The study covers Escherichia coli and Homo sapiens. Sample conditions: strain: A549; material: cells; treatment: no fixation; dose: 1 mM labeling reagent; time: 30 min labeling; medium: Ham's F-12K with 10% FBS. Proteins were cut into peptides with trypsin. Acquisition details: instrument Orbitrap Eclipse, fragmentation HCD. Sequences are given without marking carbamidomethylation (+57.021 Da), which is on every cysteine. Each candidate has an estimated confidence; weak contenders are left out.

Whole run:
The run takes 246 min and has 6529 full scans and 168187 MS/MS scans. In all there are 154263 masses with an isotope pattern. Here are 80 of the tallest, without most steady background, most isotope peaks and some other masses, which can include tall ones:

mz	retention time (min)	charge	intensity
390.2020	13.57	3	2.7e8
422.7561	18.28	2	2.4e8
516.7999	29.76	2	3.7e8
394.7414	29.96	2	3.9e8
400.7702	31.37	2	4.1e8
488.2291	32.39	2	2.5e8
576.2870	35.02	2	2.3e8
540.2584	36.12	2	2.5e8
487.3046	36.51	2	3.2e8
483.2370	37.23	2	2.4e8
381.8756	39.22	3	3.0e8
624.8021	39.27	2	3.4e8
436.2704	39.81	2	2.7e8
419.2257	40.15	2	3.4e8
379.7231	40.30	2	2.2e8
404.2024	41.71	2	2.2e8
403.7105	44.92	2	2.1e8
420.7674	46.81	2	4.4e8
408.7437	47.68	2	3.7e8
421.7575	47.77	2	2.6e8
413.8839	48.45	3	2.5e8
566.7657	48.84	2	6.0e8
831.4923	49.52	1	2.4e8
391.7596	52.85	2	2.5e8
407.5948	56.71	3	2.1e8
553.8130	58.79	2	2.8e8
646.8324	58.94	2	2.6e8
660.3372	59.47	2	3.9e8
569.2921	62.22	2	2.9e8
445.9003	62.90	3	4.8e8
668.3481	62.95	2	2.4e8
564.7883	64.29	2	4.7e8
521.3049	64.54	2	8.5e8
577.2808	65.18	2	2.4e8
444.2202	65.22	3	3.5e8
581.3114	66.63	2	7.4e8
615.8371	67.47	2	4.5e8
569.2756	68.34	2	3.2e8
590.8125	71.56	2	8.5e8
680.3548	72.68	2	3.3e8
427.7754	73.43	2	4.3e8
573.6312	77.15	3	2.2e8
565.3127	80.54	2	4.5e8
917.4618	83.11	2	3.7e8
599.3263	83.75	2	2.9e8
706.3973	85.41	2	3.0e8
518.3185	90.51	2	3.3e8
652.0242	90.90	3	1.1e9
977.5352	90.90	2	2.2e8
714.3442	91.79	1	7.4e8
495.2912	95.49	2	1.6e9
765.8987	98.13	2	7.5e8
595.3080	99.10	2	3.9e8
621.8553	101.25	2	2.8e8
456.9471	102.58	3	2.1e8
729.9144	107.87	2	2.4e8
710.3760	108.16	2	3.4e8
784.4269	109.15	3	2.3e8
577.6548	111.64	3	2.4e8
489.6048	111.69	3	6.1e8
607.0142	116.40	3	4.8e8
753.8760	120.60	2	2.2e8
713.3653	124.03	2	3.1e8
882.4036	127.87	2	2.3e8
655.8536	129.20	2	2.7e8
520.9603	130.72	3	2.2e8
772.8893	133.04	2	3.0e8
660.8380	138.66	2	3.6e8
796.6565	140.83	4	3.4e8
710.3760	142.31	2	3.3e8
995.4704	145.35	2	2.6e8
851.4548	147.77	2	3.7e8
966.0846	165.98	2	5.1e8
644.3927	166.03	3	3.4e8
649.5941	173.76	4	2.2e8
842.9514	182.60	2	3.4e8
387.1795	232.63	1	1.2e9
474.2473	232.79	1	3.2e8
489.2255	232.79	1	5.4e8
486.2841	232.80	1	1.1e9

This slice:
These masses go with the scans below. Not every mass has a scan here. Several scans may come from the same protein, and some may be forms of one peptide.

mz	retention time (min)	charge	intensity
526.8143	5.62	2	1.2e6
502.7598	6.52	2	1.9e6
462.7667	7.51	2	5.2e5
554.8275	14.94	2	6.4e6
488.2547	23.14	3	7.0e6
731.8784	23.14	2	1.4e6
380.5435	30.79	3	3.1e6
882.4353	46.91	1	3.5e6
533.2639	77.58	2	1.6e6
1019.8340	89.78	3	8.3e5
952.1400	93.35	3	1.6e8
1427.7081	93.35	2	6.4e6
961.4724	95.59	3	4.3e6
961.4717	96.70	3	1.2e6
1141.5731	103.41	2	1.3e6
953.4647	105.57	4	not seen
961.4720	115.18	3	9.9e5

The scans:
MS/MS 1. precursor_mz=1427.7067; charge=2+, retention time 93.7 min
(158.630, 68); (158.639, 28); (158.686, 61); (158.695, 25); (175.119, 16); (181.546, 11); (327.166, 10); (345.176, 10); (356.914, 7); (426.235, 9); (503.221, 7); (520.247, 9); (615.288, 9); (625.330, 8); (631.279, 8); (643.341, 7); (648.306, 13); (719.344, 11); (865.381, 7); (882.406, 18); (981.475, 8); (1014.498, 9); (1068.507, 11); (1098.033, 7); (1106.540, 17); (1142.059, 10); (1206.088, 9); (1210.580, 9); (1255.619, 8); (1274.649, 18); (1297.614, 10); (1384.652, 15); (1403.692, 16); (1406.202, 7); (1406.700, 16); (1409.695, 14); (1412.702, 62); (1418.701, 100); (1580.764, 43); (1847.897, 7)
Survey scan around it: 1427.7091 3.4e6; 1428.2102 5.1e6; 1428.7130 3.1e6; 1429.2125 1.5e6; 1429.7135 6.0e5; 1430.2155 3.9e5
Interpretation: SLGSVQAPSYGARPVSSAASVYAGAGGSGSR
Certainty: very high
From: Keratin, type I cytoskeletal 18 (KRT18, P05783) (or a close relative)
Assignments:
175.119,y1
520.247,y6
648.306,y8
719.344,y9
882.406,y10
981.475,y11
1068.507,y12
1210.580,y14
1297.614,y15
1384.652,y16
1580.764,y18
1014.498,y22²⁺
1106.540,y24²⁺
1142.059,y25²⁺
1206.088,y26²⁺
1255.619,y27²⁺
345.176,b4
643.341,b7
1274.649,b13
503.221,y6-NH3
631.279,y8-NH3
865.381,y10-NH3
1847.897,y21-NH3
1098.033,y24-NH3²⁺
327.166,b4-H2O
426.235,b5-H2O
625.330,b7-H2O
1418.701,p-H2O²⁺

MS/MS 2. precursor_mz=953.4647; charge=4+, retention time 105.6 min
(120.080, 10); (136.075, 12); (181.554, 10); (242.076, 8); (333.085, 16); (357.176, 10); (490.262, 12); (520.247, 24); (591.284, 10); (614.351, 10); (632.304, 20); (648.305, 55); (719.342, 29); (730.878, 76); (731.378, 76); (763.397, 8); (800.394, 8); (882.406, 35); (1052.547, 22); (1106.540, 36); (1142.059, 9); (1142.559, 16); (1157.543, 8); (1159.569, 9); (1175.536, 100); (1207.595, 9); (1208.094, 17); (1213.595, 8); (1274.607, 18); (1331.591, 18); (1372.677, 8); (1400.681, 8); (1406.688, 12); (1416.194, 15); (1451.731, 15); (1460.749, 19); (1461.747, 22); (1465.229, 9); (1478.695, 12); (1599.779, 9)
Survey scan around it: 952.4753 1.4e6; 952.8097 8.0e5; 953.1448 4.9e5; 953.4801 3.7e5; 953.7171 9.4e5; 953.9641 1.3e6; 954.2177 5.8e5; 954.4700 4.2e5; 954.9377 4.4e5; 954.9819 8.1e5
Compared with scan 1, this peptide measures about 956.43 Da heavier. The peaks in common include that scan's y6, y8, y9, y10, y24²⁺ and y25²⁺. Moved by the same mass: scan 1's b7 to 1599.779 (b15 here).
Interpretation: STFSTNYRSLGSVQAPSYGARPVSSAASVYAGAGGSGSR
Certainty: low
From: Keratin, type I cytoskeletal 18 (KRT18, P05783) (or a close relative), if the peptide is right
Assignments:
520.247,y6
591.284,y7
648.305,y8
719.342,y9
882.406,y10
1106.540,y24²⁺
1142.059,y25²⁺
1400.681,b13
1599.779,b15
800.394,b15²⁺
1465.229,b29²⁺
1406.688,b28-H2O²⁺
1372.677,a13
120.080,immonium F
136.075,immonium Y
1142.559,y25²⁺ M+1

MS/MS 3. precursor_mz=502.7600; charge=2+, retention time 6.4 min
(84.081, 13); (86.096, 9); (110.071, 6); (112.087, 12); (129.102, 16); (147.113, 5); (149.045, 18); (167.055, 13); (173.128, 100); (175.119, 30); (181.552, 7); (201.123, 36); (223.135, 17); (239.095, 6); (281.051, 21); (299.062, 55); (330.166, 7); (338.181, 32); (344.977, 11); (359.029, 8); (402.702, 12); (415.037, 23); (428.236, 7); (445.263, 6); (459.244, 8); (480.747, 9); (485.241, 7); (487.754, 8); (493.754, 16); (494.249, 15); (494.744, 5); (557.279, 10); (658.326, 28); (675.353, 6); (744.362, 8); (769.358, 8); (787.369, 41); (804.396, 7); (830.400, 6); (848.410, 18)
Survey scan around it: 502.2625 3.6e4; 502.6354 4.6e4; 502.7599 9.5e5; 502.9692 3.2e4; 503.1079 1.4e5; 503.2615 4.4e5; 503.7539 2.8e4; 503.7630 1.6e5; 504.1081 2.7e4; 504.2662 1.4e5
Interpretation: SLETENRR
Certainty: very high
From: Keratin, type I cytoskeletal 18 (KRT18, P05783) (or a close relative)
Assignments:
175.119,y1
445.263,y3
675.353,y5
338.181,y5²⁺
804.396,y6
402.702,y6²⁺
459.244,y7²⁺
201.123,b2
330.166,b3
830.400,b7
428.236,y3-NH3
557.279,y4-NH3
658.326,y5-NH3
787.369,y6-NH3
173.128,a2
493.754,p-H2O²⁺
494.249,p-NH3²⁺
86.096,immonium L/I
112.087,immonium R-NH3

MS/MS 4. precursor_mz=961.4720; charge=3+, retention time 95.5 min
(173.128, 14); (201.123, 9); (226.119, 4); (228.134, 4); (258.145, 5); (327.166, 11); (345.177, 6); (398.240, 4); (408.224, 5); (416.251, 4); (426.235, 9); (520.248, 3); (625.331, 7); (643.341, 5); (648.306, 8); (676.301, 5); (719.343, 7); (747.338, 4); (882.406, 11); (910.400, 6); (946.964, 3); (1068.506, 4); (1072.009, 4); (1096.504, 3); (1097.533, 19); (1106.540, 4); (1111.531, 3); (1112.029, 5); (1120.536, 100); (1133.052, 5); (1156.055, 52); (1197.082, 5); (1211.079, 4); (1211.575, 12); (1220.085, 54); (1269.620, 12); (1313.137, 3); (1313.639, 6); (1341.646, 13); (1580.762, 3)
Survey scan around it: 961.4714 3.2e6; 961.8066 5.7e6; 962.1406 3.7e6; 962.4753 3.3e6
Interpretation: SLGSVQAPSYGARPVS[+27.9949]SAASVYAGAGGSGSR
Certainty: very low
Other candidates: SLGSVQAPSYGARPVSS[+27.9949]AASVYAGAGGSGSR, very low; SLGSVQAPSYGARPVSSAAS[+27.9949]VYAGAGGSGSR, very low
Same sequence; the site is what is uncertain.
From: Keratin, type I cytoskeletal 18 (KRT18, P05783) (or a close relative), if the peptide is right
Assignments, assuming the first:
520.248,y6
648.306,y8
719.343,y9
882.406,y10
1068.506,y12
946.964,y21²⁺
1072.009,y23²⁺
1120.536,y24²⁺
1156.055,y25²⁺
1220.085,y26²⁺
1269.620,y27²⁺
1313.137,y28²⁺
1341.646,y29²⁺
201.123,b2
258.145,b3
345.177,b4
643.341,b7
1111.531,y24-H2O²⁺
1112.029,y24-NH3²⁺
1211.079,y26-H2O²⁺
1211.575,y26-NH3²⁺
327.166,b4-H2O
426.235,b5-H2O
625.331,b7-H2O
173.128,a2
228.134,int(VQ)
1313.639,y28²⁺ M+1

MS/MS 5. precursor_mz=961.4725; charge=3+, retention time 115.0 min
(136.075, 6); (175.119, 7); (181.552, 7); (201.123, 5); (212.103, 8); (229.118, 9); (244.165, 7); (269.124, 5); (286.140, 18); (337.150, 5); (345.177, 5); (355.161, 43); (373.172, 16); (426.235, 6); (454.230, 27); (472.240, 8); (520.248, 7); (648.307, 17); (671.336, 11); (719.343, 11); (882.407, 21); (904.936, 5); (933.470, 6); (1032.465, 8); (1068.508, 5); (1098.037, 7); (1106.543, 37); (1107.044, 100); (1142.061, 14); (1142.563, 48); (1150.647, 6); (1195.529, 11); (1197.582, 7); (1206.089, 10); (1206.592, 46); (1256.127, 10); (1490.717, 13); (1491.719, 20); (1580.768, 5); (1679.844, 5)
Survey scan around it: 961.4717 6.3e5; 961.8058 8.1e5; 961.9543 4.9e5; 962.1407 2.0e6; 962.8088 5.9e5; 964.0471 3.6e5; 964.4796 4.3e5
Interpretation: [+27.9949]-SLGSVQAPSYGARPVSSAASVYAGAGGSGSR
Certainty: very low
Other candidates: S[+27.9949]LGSVQAPSYGARPVSSAASVYAGAGGSGSR, very low
Same sequence; the site is what is uncertain.
From: Keratin, type I cytoskeletal 18 (KRT18, P05783) (or a close relative), if the peptide is right
Assignments, assuming the first:
175.119,y1
520.248,y6
648.307,y8
719.343,y9
882.407,y10
1068.508,y12
1580.768,y18
1106.543,y24²⁺
1142.061,y25²⁺
1206.089,y26²⁺
229.118,b2
286.140,b3
373.172,b4
472.240,b5
671.336,b7
1098.037,y24-NH3²⁺
1197.582,y26-NH3²⁺
355.161,b4-H2O
454.230,b5-H2O
201.123,a2
345.177,a4
136.075,immonium Y

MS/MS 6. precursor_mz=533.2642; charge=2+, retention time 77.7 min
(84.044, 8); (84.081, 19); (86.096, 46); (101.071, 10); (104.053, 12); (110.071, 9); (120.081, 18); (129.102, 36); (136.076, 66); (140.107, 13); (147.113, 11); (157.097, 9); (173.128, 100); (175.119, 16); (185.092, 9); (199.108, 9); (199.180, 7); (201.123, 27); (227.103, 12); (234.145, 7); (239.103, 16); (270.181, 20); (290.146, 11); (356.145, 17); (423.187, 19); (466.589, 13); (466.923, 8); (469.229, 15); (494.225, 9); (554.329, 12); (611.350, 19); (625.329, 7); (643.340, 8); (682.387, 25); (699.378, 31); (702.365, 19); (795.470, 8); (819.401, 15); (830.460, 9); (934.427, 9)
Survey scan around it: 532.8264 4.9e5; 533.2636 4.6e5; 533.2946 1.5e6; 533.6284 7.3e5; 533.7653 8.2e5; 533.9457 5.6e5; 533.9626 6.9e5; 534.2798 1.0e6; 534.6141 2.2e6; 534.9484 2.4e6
Interpretation: SLGSVQAPSYG
Certainty: moderate
From: Keratin, type I cytoskeletal 18 (KRT18, P05783) (or a close relative), if the peptide is right
Assignments:
239.103,y2
423.187,y4
494.225,y5
201.123,b2
643.340,b7
625.329,b7-H2O
173.128,a2
157.097,int(PS-CO)
185.092,int(PS)
84.044,immonium Q-NH3
86.096,immonium L/I
101.071,immonium Q
136.076,immonium Y

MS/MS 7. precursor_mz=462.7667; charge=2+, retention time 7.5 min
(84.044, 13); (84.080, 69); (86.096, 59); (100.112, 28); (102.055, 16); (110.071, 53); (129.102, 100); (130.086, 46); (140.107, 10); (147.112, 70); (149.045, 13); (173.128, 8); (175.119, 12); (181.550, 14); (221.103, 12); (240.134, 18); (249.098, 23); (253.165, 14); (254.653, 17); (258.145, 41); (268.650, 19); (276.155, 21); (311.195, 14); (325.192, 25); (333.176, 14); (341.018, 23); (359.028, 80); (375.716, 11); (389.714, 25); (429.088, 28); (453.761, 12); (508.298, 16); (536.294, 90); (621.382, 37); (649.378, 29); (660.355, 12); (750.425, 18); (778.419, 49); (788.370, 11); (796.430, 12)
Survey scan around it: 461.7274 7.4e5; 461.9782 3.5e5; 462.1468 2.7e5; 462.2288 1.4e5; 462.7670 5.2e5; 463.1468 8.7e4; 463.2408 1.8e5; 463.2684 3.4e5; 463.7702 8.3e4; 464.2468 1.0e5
Interpretation: IREHLEK
Certainty: high
From: Keratin, type I cytoskeletal 18 (KRT18, P05783) (or a close relative)
Assignments:
147.112,y1
276.155,y2
536.294,b4
268.650,b4²⁺
649.378,b5
325.192,b5²⁺
778.419,b6
389.714,b6²⁺
129.102,y1-H2O
130.086,y1-NH3
258.145,y2-H2O
253.165,b2-NH3
508.298,a4
621.382,a5
750.425,a6
453.761,p-H2O²⁺
84.044,immonium E-H2O
84.080,immonium K-NH3
86.096,immonium L/I
102.055,immonium E
110.071,immonium H

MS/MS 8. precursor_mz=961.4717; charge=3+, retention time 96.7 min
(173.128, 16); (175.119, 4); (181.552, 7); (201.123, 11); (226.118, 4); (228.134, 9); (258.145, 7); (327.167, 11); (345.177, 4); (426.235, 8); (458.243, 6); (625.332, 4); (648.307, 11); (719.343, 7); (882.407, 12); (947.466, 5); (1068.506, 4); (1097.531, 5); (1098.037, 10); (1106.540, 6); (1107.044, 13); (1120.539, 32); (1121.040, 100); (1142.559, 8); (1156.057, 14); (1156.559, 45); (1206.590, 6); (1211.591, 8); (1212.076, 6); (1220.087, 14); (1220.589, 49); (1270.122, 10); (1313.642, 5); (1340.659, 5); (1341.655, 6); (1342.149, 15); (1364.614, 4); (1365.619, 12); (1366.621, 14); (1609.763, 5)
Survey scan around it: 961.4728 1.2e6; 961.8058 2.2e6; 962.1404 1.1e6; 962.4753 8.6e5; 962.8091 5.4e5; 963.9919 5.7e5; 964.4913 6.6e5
Interpretation: SLGSVQAPS[+27.9949]YGARPVSSAASVYAGAGGSGSR
Certainty: very low
Other candidates: SLGSVQAPSYGARPVS[+27.9949]SAASVYAGAGGSGSR, very low; SLGSVQAPSYGARPVSS[+27.9949]AASVYAGAGGSGSR, very low
Same sequence; the site is what is uncertain.
From: Keratin, type I cytoskeletal 18 (KRT18, P05783) (or a close relative), if the peptide is right
Assignments, assuming the first:
175.119,y1
648.307,y8
719.343,y9
882.407,y10
1068.506,y12
1120.539,y24²⁺
1156.057,y25²⁺
1220.087,y26²⁺
1341.655,y29²⁺
201.123,b2
258.145,b3
345.177,b4
327.167,b4-H2O
426.235,b5-H2O
625.332,b7-H2O
173.128,a2
1342.149,y29²⁺ M+1

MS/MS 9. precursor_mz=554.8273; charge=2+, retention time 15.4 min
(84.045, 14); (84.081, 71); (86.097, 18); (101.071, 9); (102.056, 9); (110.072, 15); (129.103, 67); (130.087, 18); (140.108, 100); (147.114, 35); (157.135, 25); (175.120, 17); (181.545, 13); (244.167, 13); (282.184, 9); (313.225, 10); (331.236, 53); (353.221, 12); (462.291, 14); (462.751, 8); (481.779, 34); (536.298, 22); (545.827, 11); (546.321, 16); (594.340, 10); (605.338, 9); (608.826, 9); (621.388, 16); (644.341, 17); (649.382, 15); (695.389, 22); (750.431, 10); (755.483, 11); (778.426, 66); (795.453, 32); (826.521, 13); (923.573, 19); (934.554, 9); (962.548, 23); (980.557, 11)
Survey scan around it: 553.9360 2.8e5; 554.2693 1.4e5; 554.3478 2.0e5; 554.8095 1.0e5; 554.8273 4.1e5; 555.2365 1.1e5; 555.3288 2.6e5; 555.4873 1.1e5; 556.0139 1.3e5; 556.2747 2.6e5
Relative to scan 7, the neutral mass is about 184.12 Da heavier. The peaks in common include scan 7's b4, b5, b6 and y1. Moved by the same mass, divided by the ion's charge: scan 7's b6²⁺ to 481.779 (b7²⁺ here).
Interpretation: IREHLEK[+56.0262]K
Certainty: high
From: Keratin, type I cytoskeletal 18 (KRT18, P05783) (or a close relative)
Assignments:
147.114,y1
331.236,y2
536.298,b4
649.382,b5
778.426,b6
962.548,b7
481.779,b7²⁺
129.103,y1-H2O
130.087,y1-NH3
313.225,y2-H2O
621.388,a5
750.431,a6
934.554,a7
545.827,p-H2O²⁺
546.321,p-NH3²⁺
84.045,immonium E-H2O
84.081,immonium K-NH3
86.097,immonium L/I
102.056,immonium E
110.072,immonium H

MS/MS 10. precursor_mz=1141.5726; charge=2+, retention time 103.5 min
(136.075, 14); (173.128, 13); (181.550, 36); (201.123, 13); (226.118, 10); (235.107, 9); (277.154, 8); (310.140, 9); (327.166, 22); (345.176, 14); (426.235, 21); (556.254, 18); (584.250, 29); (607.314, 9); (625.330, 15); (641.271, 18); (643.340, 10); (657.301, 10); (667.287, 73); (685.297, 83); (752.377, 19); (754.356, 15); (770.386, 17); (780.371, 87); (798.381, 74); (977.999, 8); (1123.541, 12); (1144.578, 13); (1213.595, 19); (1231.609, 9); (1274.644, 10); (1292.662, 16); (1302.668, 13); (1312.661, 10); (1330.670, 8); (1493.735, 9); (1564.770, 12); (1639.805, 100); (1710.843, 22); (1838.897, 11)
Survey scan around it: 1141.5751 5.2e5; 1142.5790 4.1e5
Relative to scan 1, this peptide measures about 572.27 Da lighter. Recurring here: that scan's b4, b7 and b13. Shifted by that mass: scan 1's y10 to 310.140 (y3 here).
Interpretation: SLGSVQAPSYGARPVSSAASVYAG
Certainty: high
From: Keratin, type I cytoskeletal 18 (KRT18, P05783) (or a close relative)
Assignments:
310.140,y3
1292.662,y14
1639.805,y17
1710.843,y18
1838.897,y19
201.123,b2
345.176,b4
643.340,b7
1274.644,b13
327.166,b4-H2O
426.235,b5-H2O
625.330,b7-H2O
977.999,b21-H2O²⁺
173.128,a2
136.075,immonium Y

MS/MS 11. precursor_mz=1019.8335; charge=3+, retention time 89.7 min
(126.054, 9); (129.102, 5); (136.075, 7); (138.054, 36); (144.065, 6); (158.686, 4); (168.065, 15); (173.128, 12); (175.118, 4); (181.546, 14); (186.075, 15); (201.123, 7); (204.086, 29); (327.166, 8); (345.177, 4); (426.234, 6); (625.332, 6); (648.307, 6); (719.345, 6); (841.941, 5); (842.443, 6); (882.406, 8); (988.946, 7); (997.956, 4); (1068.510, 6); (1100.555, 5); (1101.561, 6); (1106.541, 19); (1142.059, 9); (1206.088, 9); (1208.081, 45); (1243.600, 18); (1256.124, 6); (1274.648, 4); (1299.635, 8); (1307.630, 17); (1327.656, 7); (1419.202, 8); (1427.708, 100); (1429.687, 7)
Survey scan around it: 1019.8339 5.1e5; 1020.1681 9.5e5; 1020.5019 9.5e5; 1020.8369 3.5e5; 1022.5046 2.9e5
Interpretation: not identified

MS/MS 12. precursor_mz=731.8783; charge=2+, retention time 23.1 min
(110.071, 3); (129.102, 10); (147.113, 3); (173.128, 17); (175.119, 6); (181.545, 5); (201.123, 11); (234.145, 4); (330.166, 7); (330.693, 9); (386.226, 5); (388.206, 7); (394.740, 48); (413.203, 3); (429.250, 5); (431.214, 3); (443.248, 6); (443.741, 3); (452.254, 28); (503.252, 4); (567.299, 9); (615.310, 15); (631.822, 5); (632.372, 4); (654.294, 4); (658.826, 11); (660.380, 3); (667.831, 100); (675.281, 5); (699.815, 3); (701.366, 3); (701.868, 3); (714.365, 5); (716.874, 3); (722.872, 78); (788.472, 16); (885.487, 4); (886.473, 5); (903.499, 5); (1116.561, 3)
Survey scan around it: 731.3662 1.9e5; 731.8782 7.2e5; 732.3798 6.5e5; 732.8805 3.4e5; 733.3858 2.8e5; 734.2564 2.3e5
Against scan 3, this peptide measures about 458.24 Da heavier. The peaks in common include that scan's b2 and b3. Moved by the same mass, divided by the ion's charge: that scan's y3 to 903.499 (y7 here), y5²⁺ to 567.299 (y9²⁺ here), y6²⁺ to 631.822 (y10²⁺ here).
Interpretation: SLETEN[+0.9840]RRLESK
Certainty: very high
From: Keratin, type I cytoskeletal 18 (KRT18, P05783) (or a close relative)
Assignments:
147.113,y1
234.145,y2
632.372,y5
788.472,y6
394.740,y6²⁺
903.499,y7
452.254,y7²⁺
567.299,y9²⁺
631.822,y10²⁺
201.123,b2
330.166,b3
431.214,b4
675.281,b6
615.310,b10²⁺
658.826,b11²⁺
129.102,y1-H2O
386.226,y6-NH3²⁺
885.487,y7-H2O
886.473,y7-NH3
443.248,y7-H2O²⁺
443.741,y7-NH3²⁺
1116.561,y9-NH3
413.203,b4-H2O
173.128,a2
722.872,p-H2O²⁺

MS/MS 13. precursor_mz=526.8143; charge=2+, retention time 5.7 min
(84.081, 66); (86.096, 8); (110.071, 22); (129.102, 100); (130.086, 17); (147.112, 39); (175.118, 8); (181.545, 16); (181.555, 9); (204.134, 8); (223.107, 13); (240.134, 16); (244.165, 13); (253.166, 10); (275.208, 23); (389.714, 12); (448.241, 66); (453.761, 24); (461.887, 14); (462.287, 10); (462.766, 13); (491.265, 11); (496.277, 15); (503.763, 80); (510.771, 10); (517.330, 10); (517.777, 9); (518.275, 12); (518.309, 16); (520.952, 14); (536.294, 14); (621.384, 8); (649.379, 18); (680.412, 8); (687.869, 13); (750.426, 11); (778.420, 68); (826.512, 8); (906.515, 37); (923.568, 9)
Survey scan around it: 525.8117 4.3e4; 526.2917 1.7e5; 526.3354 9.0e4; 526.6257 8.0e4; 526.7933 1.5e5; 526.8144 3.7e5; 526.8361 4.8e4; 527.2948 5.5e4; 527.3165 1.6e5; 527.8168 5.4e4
Relative to scan 9, this peptide measures about 56.03 Da lighter. Recurring here: scan 9's b4, b5, b6 and y1. Moved by the same mass, divided by the ion's charge: scan 9's b7 to 906.515, b7²⁺ to 453.761, y2 to 275.208.
Interpretation: IREHLEKK
Certainty: very high
From: Keratin, type I cytoskeletal 18 (KRT18, P05783) (or a close relative)
Assignments:
147.112,y1
275.208,y2
517.330,y4
536.294,b4
649.379,b5
778.420,b6
389.714,b6²⁺
906.515,b7
453.761,b7²⁺
129.102,y1-H2O
130.086,y1-NH3
253.166,b2-NH3
621.384,a5
750.426,a6
84.081,immonium K-NH3
86.096,immonium L/I
110.071,immonium H

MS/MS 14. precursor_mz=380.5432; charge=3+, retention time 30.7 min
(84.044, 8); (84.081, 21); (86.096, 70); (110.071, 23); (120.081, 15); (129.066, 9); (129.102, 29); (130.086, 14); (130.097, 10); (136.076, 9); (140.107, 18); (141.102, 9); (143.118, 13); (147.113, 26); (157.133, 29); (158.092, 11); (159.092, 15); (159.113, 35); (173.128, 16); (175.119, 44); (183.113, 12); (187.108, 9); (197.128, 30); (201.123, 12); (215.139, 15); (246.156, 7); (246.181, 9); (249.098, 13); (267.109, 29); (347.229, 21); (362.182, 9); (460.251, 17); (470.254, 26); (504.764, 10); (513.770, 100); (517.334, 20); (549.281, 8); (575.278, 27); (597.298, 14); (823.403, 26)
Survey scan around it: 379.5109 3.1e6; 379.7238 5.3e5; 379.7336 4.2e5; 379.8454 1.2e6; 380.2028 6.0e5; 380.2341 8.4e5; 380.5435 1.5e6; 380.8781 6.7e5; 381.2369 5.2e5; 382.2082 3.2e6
Interpretation: ISVSRSTSFR
Certainty: high
From: Keratin, type I cytoskeletal 18 (KRT18, P05783) (or a close relative)
Assignments:
175.119,y1
597.298,y5
470.254,y8²⁺
513.770,y9²⁺
201.123,b2
158.092,y1-NH3
823.403,y7-NH3
504.764,y9-H2O²⁺
183.113,b2-H2O
173.128,a2
159.113,int(SV-CO)
187.108,int(SV)
86.096,immonium L/I
120.081,immonium F

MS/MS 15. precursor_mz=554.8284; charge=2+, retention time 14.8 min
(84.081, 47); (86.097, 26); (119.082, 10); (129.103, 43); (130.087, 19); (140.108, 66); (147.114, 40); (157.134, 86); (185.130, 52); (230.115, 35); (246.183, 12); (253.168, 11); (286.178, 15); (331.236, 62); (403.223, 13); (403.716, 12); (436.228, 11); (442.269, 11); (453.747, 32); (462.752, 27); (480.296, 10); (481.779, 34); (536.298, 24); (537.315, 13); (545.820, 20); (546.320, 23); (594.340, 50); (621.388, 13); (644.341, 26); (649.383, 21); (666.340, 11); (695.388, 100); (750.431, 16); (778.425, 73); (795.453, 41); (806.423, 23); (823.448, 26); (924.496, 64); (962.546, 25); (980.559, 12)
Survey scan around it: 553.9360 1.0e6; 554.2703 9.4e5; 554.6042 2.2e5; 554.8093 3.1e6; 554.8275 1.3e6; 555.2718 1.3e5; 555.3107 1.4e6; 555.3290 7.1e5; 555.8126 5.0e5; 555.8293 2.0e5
Same precursor as scan 9. Recurring here: that scan's b4, b5, b6, b7, b7²⁺, y1 and y2.
Interpretation: IREHLEK[+56.0262]K
Certainty: high
From: Keratin, type I cytoskeletal 18 (KRT18, P05783) (or a close relative)
Assignments:
147.114,y1
331.236,y2
536.298,b4
649.383,b5
778.425,b6
962.546,b7
481.779,b7²⁺
129.103,y1-H2O
130.087,y1-NH3
442.269,y3-H2O
253.168,b2-NH3
621.388,a5
750.431,a6
546.320,p-NH3²⁺
84.081,immonium K-NH3
86.097,immonium L/I

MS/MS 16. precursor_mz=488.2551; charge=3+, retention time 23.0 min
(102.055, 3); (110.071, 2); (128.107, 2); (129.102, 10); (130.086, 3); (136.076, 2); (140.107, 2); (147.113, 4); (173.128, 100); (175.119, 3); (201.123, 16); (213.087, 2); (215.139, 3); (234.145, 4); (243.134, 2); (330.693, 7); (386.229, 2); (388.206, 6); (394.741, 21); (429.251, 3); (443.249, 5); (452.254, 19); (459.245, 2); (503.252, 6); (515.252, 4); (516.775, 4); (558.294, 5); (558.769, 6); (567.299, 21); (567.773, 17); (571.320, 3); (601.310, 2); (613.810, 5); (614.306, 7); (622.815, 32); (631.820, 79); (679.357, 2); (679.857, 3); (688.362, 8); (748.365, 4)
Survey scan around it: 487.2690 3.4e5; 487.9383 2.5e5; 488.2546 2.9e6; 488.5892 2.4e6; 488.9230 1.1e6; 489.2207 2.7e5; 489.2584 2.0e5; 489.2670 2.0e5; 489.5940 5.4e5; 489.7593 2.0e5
Same neutral mass as scan 12, in a different charge state and at about the same time. The peaks in common include scan 12's b2, y1, y2, y6²⁺, y7²⁺, y9²⁺ and y10²⁺.
Interpretation: SLETEN[+0.9840]RRLESK
Certainty: very high
From: Keratin, type I cytoskeletal 18 (KRT18, P05783) (or a close relative)
Assignments:
147.113,y1
234.145,y2
394.741,y6²⁺
452.254,y7²⁺
516.775,y8²⁺
567.299,y9²⁺
631.820,y10²⁺
688.362,y11²⁺
201.123,b2
129.102,y1-H2O
130.086,y1-NH3
459.245,y4-NH3
386.229,y6-NH3²⁺
443.249,y7-H2O²⁺
558.294,y9-H2O²⁺
622.815,y10-H2O²⁺
679.357,y11-H2O²⁺
173.128,a2
215.139,int(LE-CO)
243.134,int(LE)
102.055,immonium E
679.857,y11-H2O²⁺ M+1

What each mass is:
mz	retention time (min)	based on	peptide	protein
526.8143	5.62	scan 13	IREHLEKK	KRT18 (or a close relative)
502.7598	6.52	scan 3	SLETENRR	KRT18 (or a close relative)
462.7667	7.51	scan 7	IREHLEK	KRT18 (or a close relative)
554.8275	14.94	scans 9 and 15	IREHLEK[+56.0262]K	KRT18 (or a close relative)
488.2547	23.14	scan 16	SLETEN[+0.9840]RRLESK	KRT18 (or a close relative)
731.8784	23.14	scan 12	SLETEN[+0.9840]RRLESK	KRT18 (or a close relative)
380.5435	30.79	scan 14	ISVSRSTSFR	KRT18 (or a close relative)
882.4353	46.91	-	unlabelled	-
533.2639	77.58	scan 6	SLGSVQAPSYG (uncertain)	KRT18 (or a close relative), if the peptide is right
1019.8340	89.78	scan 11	unlabelled	-
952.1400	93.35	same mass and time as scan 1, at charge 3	SLGSVQAPSYGARPVSSAASVYAGAGGSGSR	KRT18 (or a close relative)
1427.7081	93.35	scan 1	SLGSVQAPSYGARPVSSAASVYAGAGGSGSR	KRT18 (or a close relative)
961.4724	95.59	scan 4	SLGSVQAPSYGARPVS[+27.9949]SAASVYAGAGGSGSR (only a guess)	KRT18 (or a close relative), if the peptide is right
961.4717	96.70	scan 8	SLGSVQAPS[+27.9949]YGARPVSSAASVYAGAGGSGSR (only a guess)	KRT18 (or a close relative), if the peptide is right
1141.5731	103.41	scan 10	SLGSVQAPSYGARPVSSAASVYAG	KRT18 (or a close relative)
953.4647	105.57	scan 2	STFSTNYRSLGSVQAPSYGARPVSSAASVYAGAGGSGSR (uncertain)	KRT18 (or a close relative), if the peptide is right
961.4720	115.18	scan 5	[+27.9949]-SLGSVQAPSYGARPVSSAASVYAGAGGSGSR (only a guess)	KRT18 (or a close relative), if the peptide is right

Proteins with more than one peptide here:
- Scans 1, 3, 7, 9, 10, 12, 13, 14, 15 and 16: 7 peptides of Keratin, type I cytoskeletal 18 (KRT18, P05783). These scans cover residues 15-55 and 100-119 of its 430 residues. 1 of the peptides could also come from a close relative. Scans 2, 4, 5, 6 and 8 may belong here too.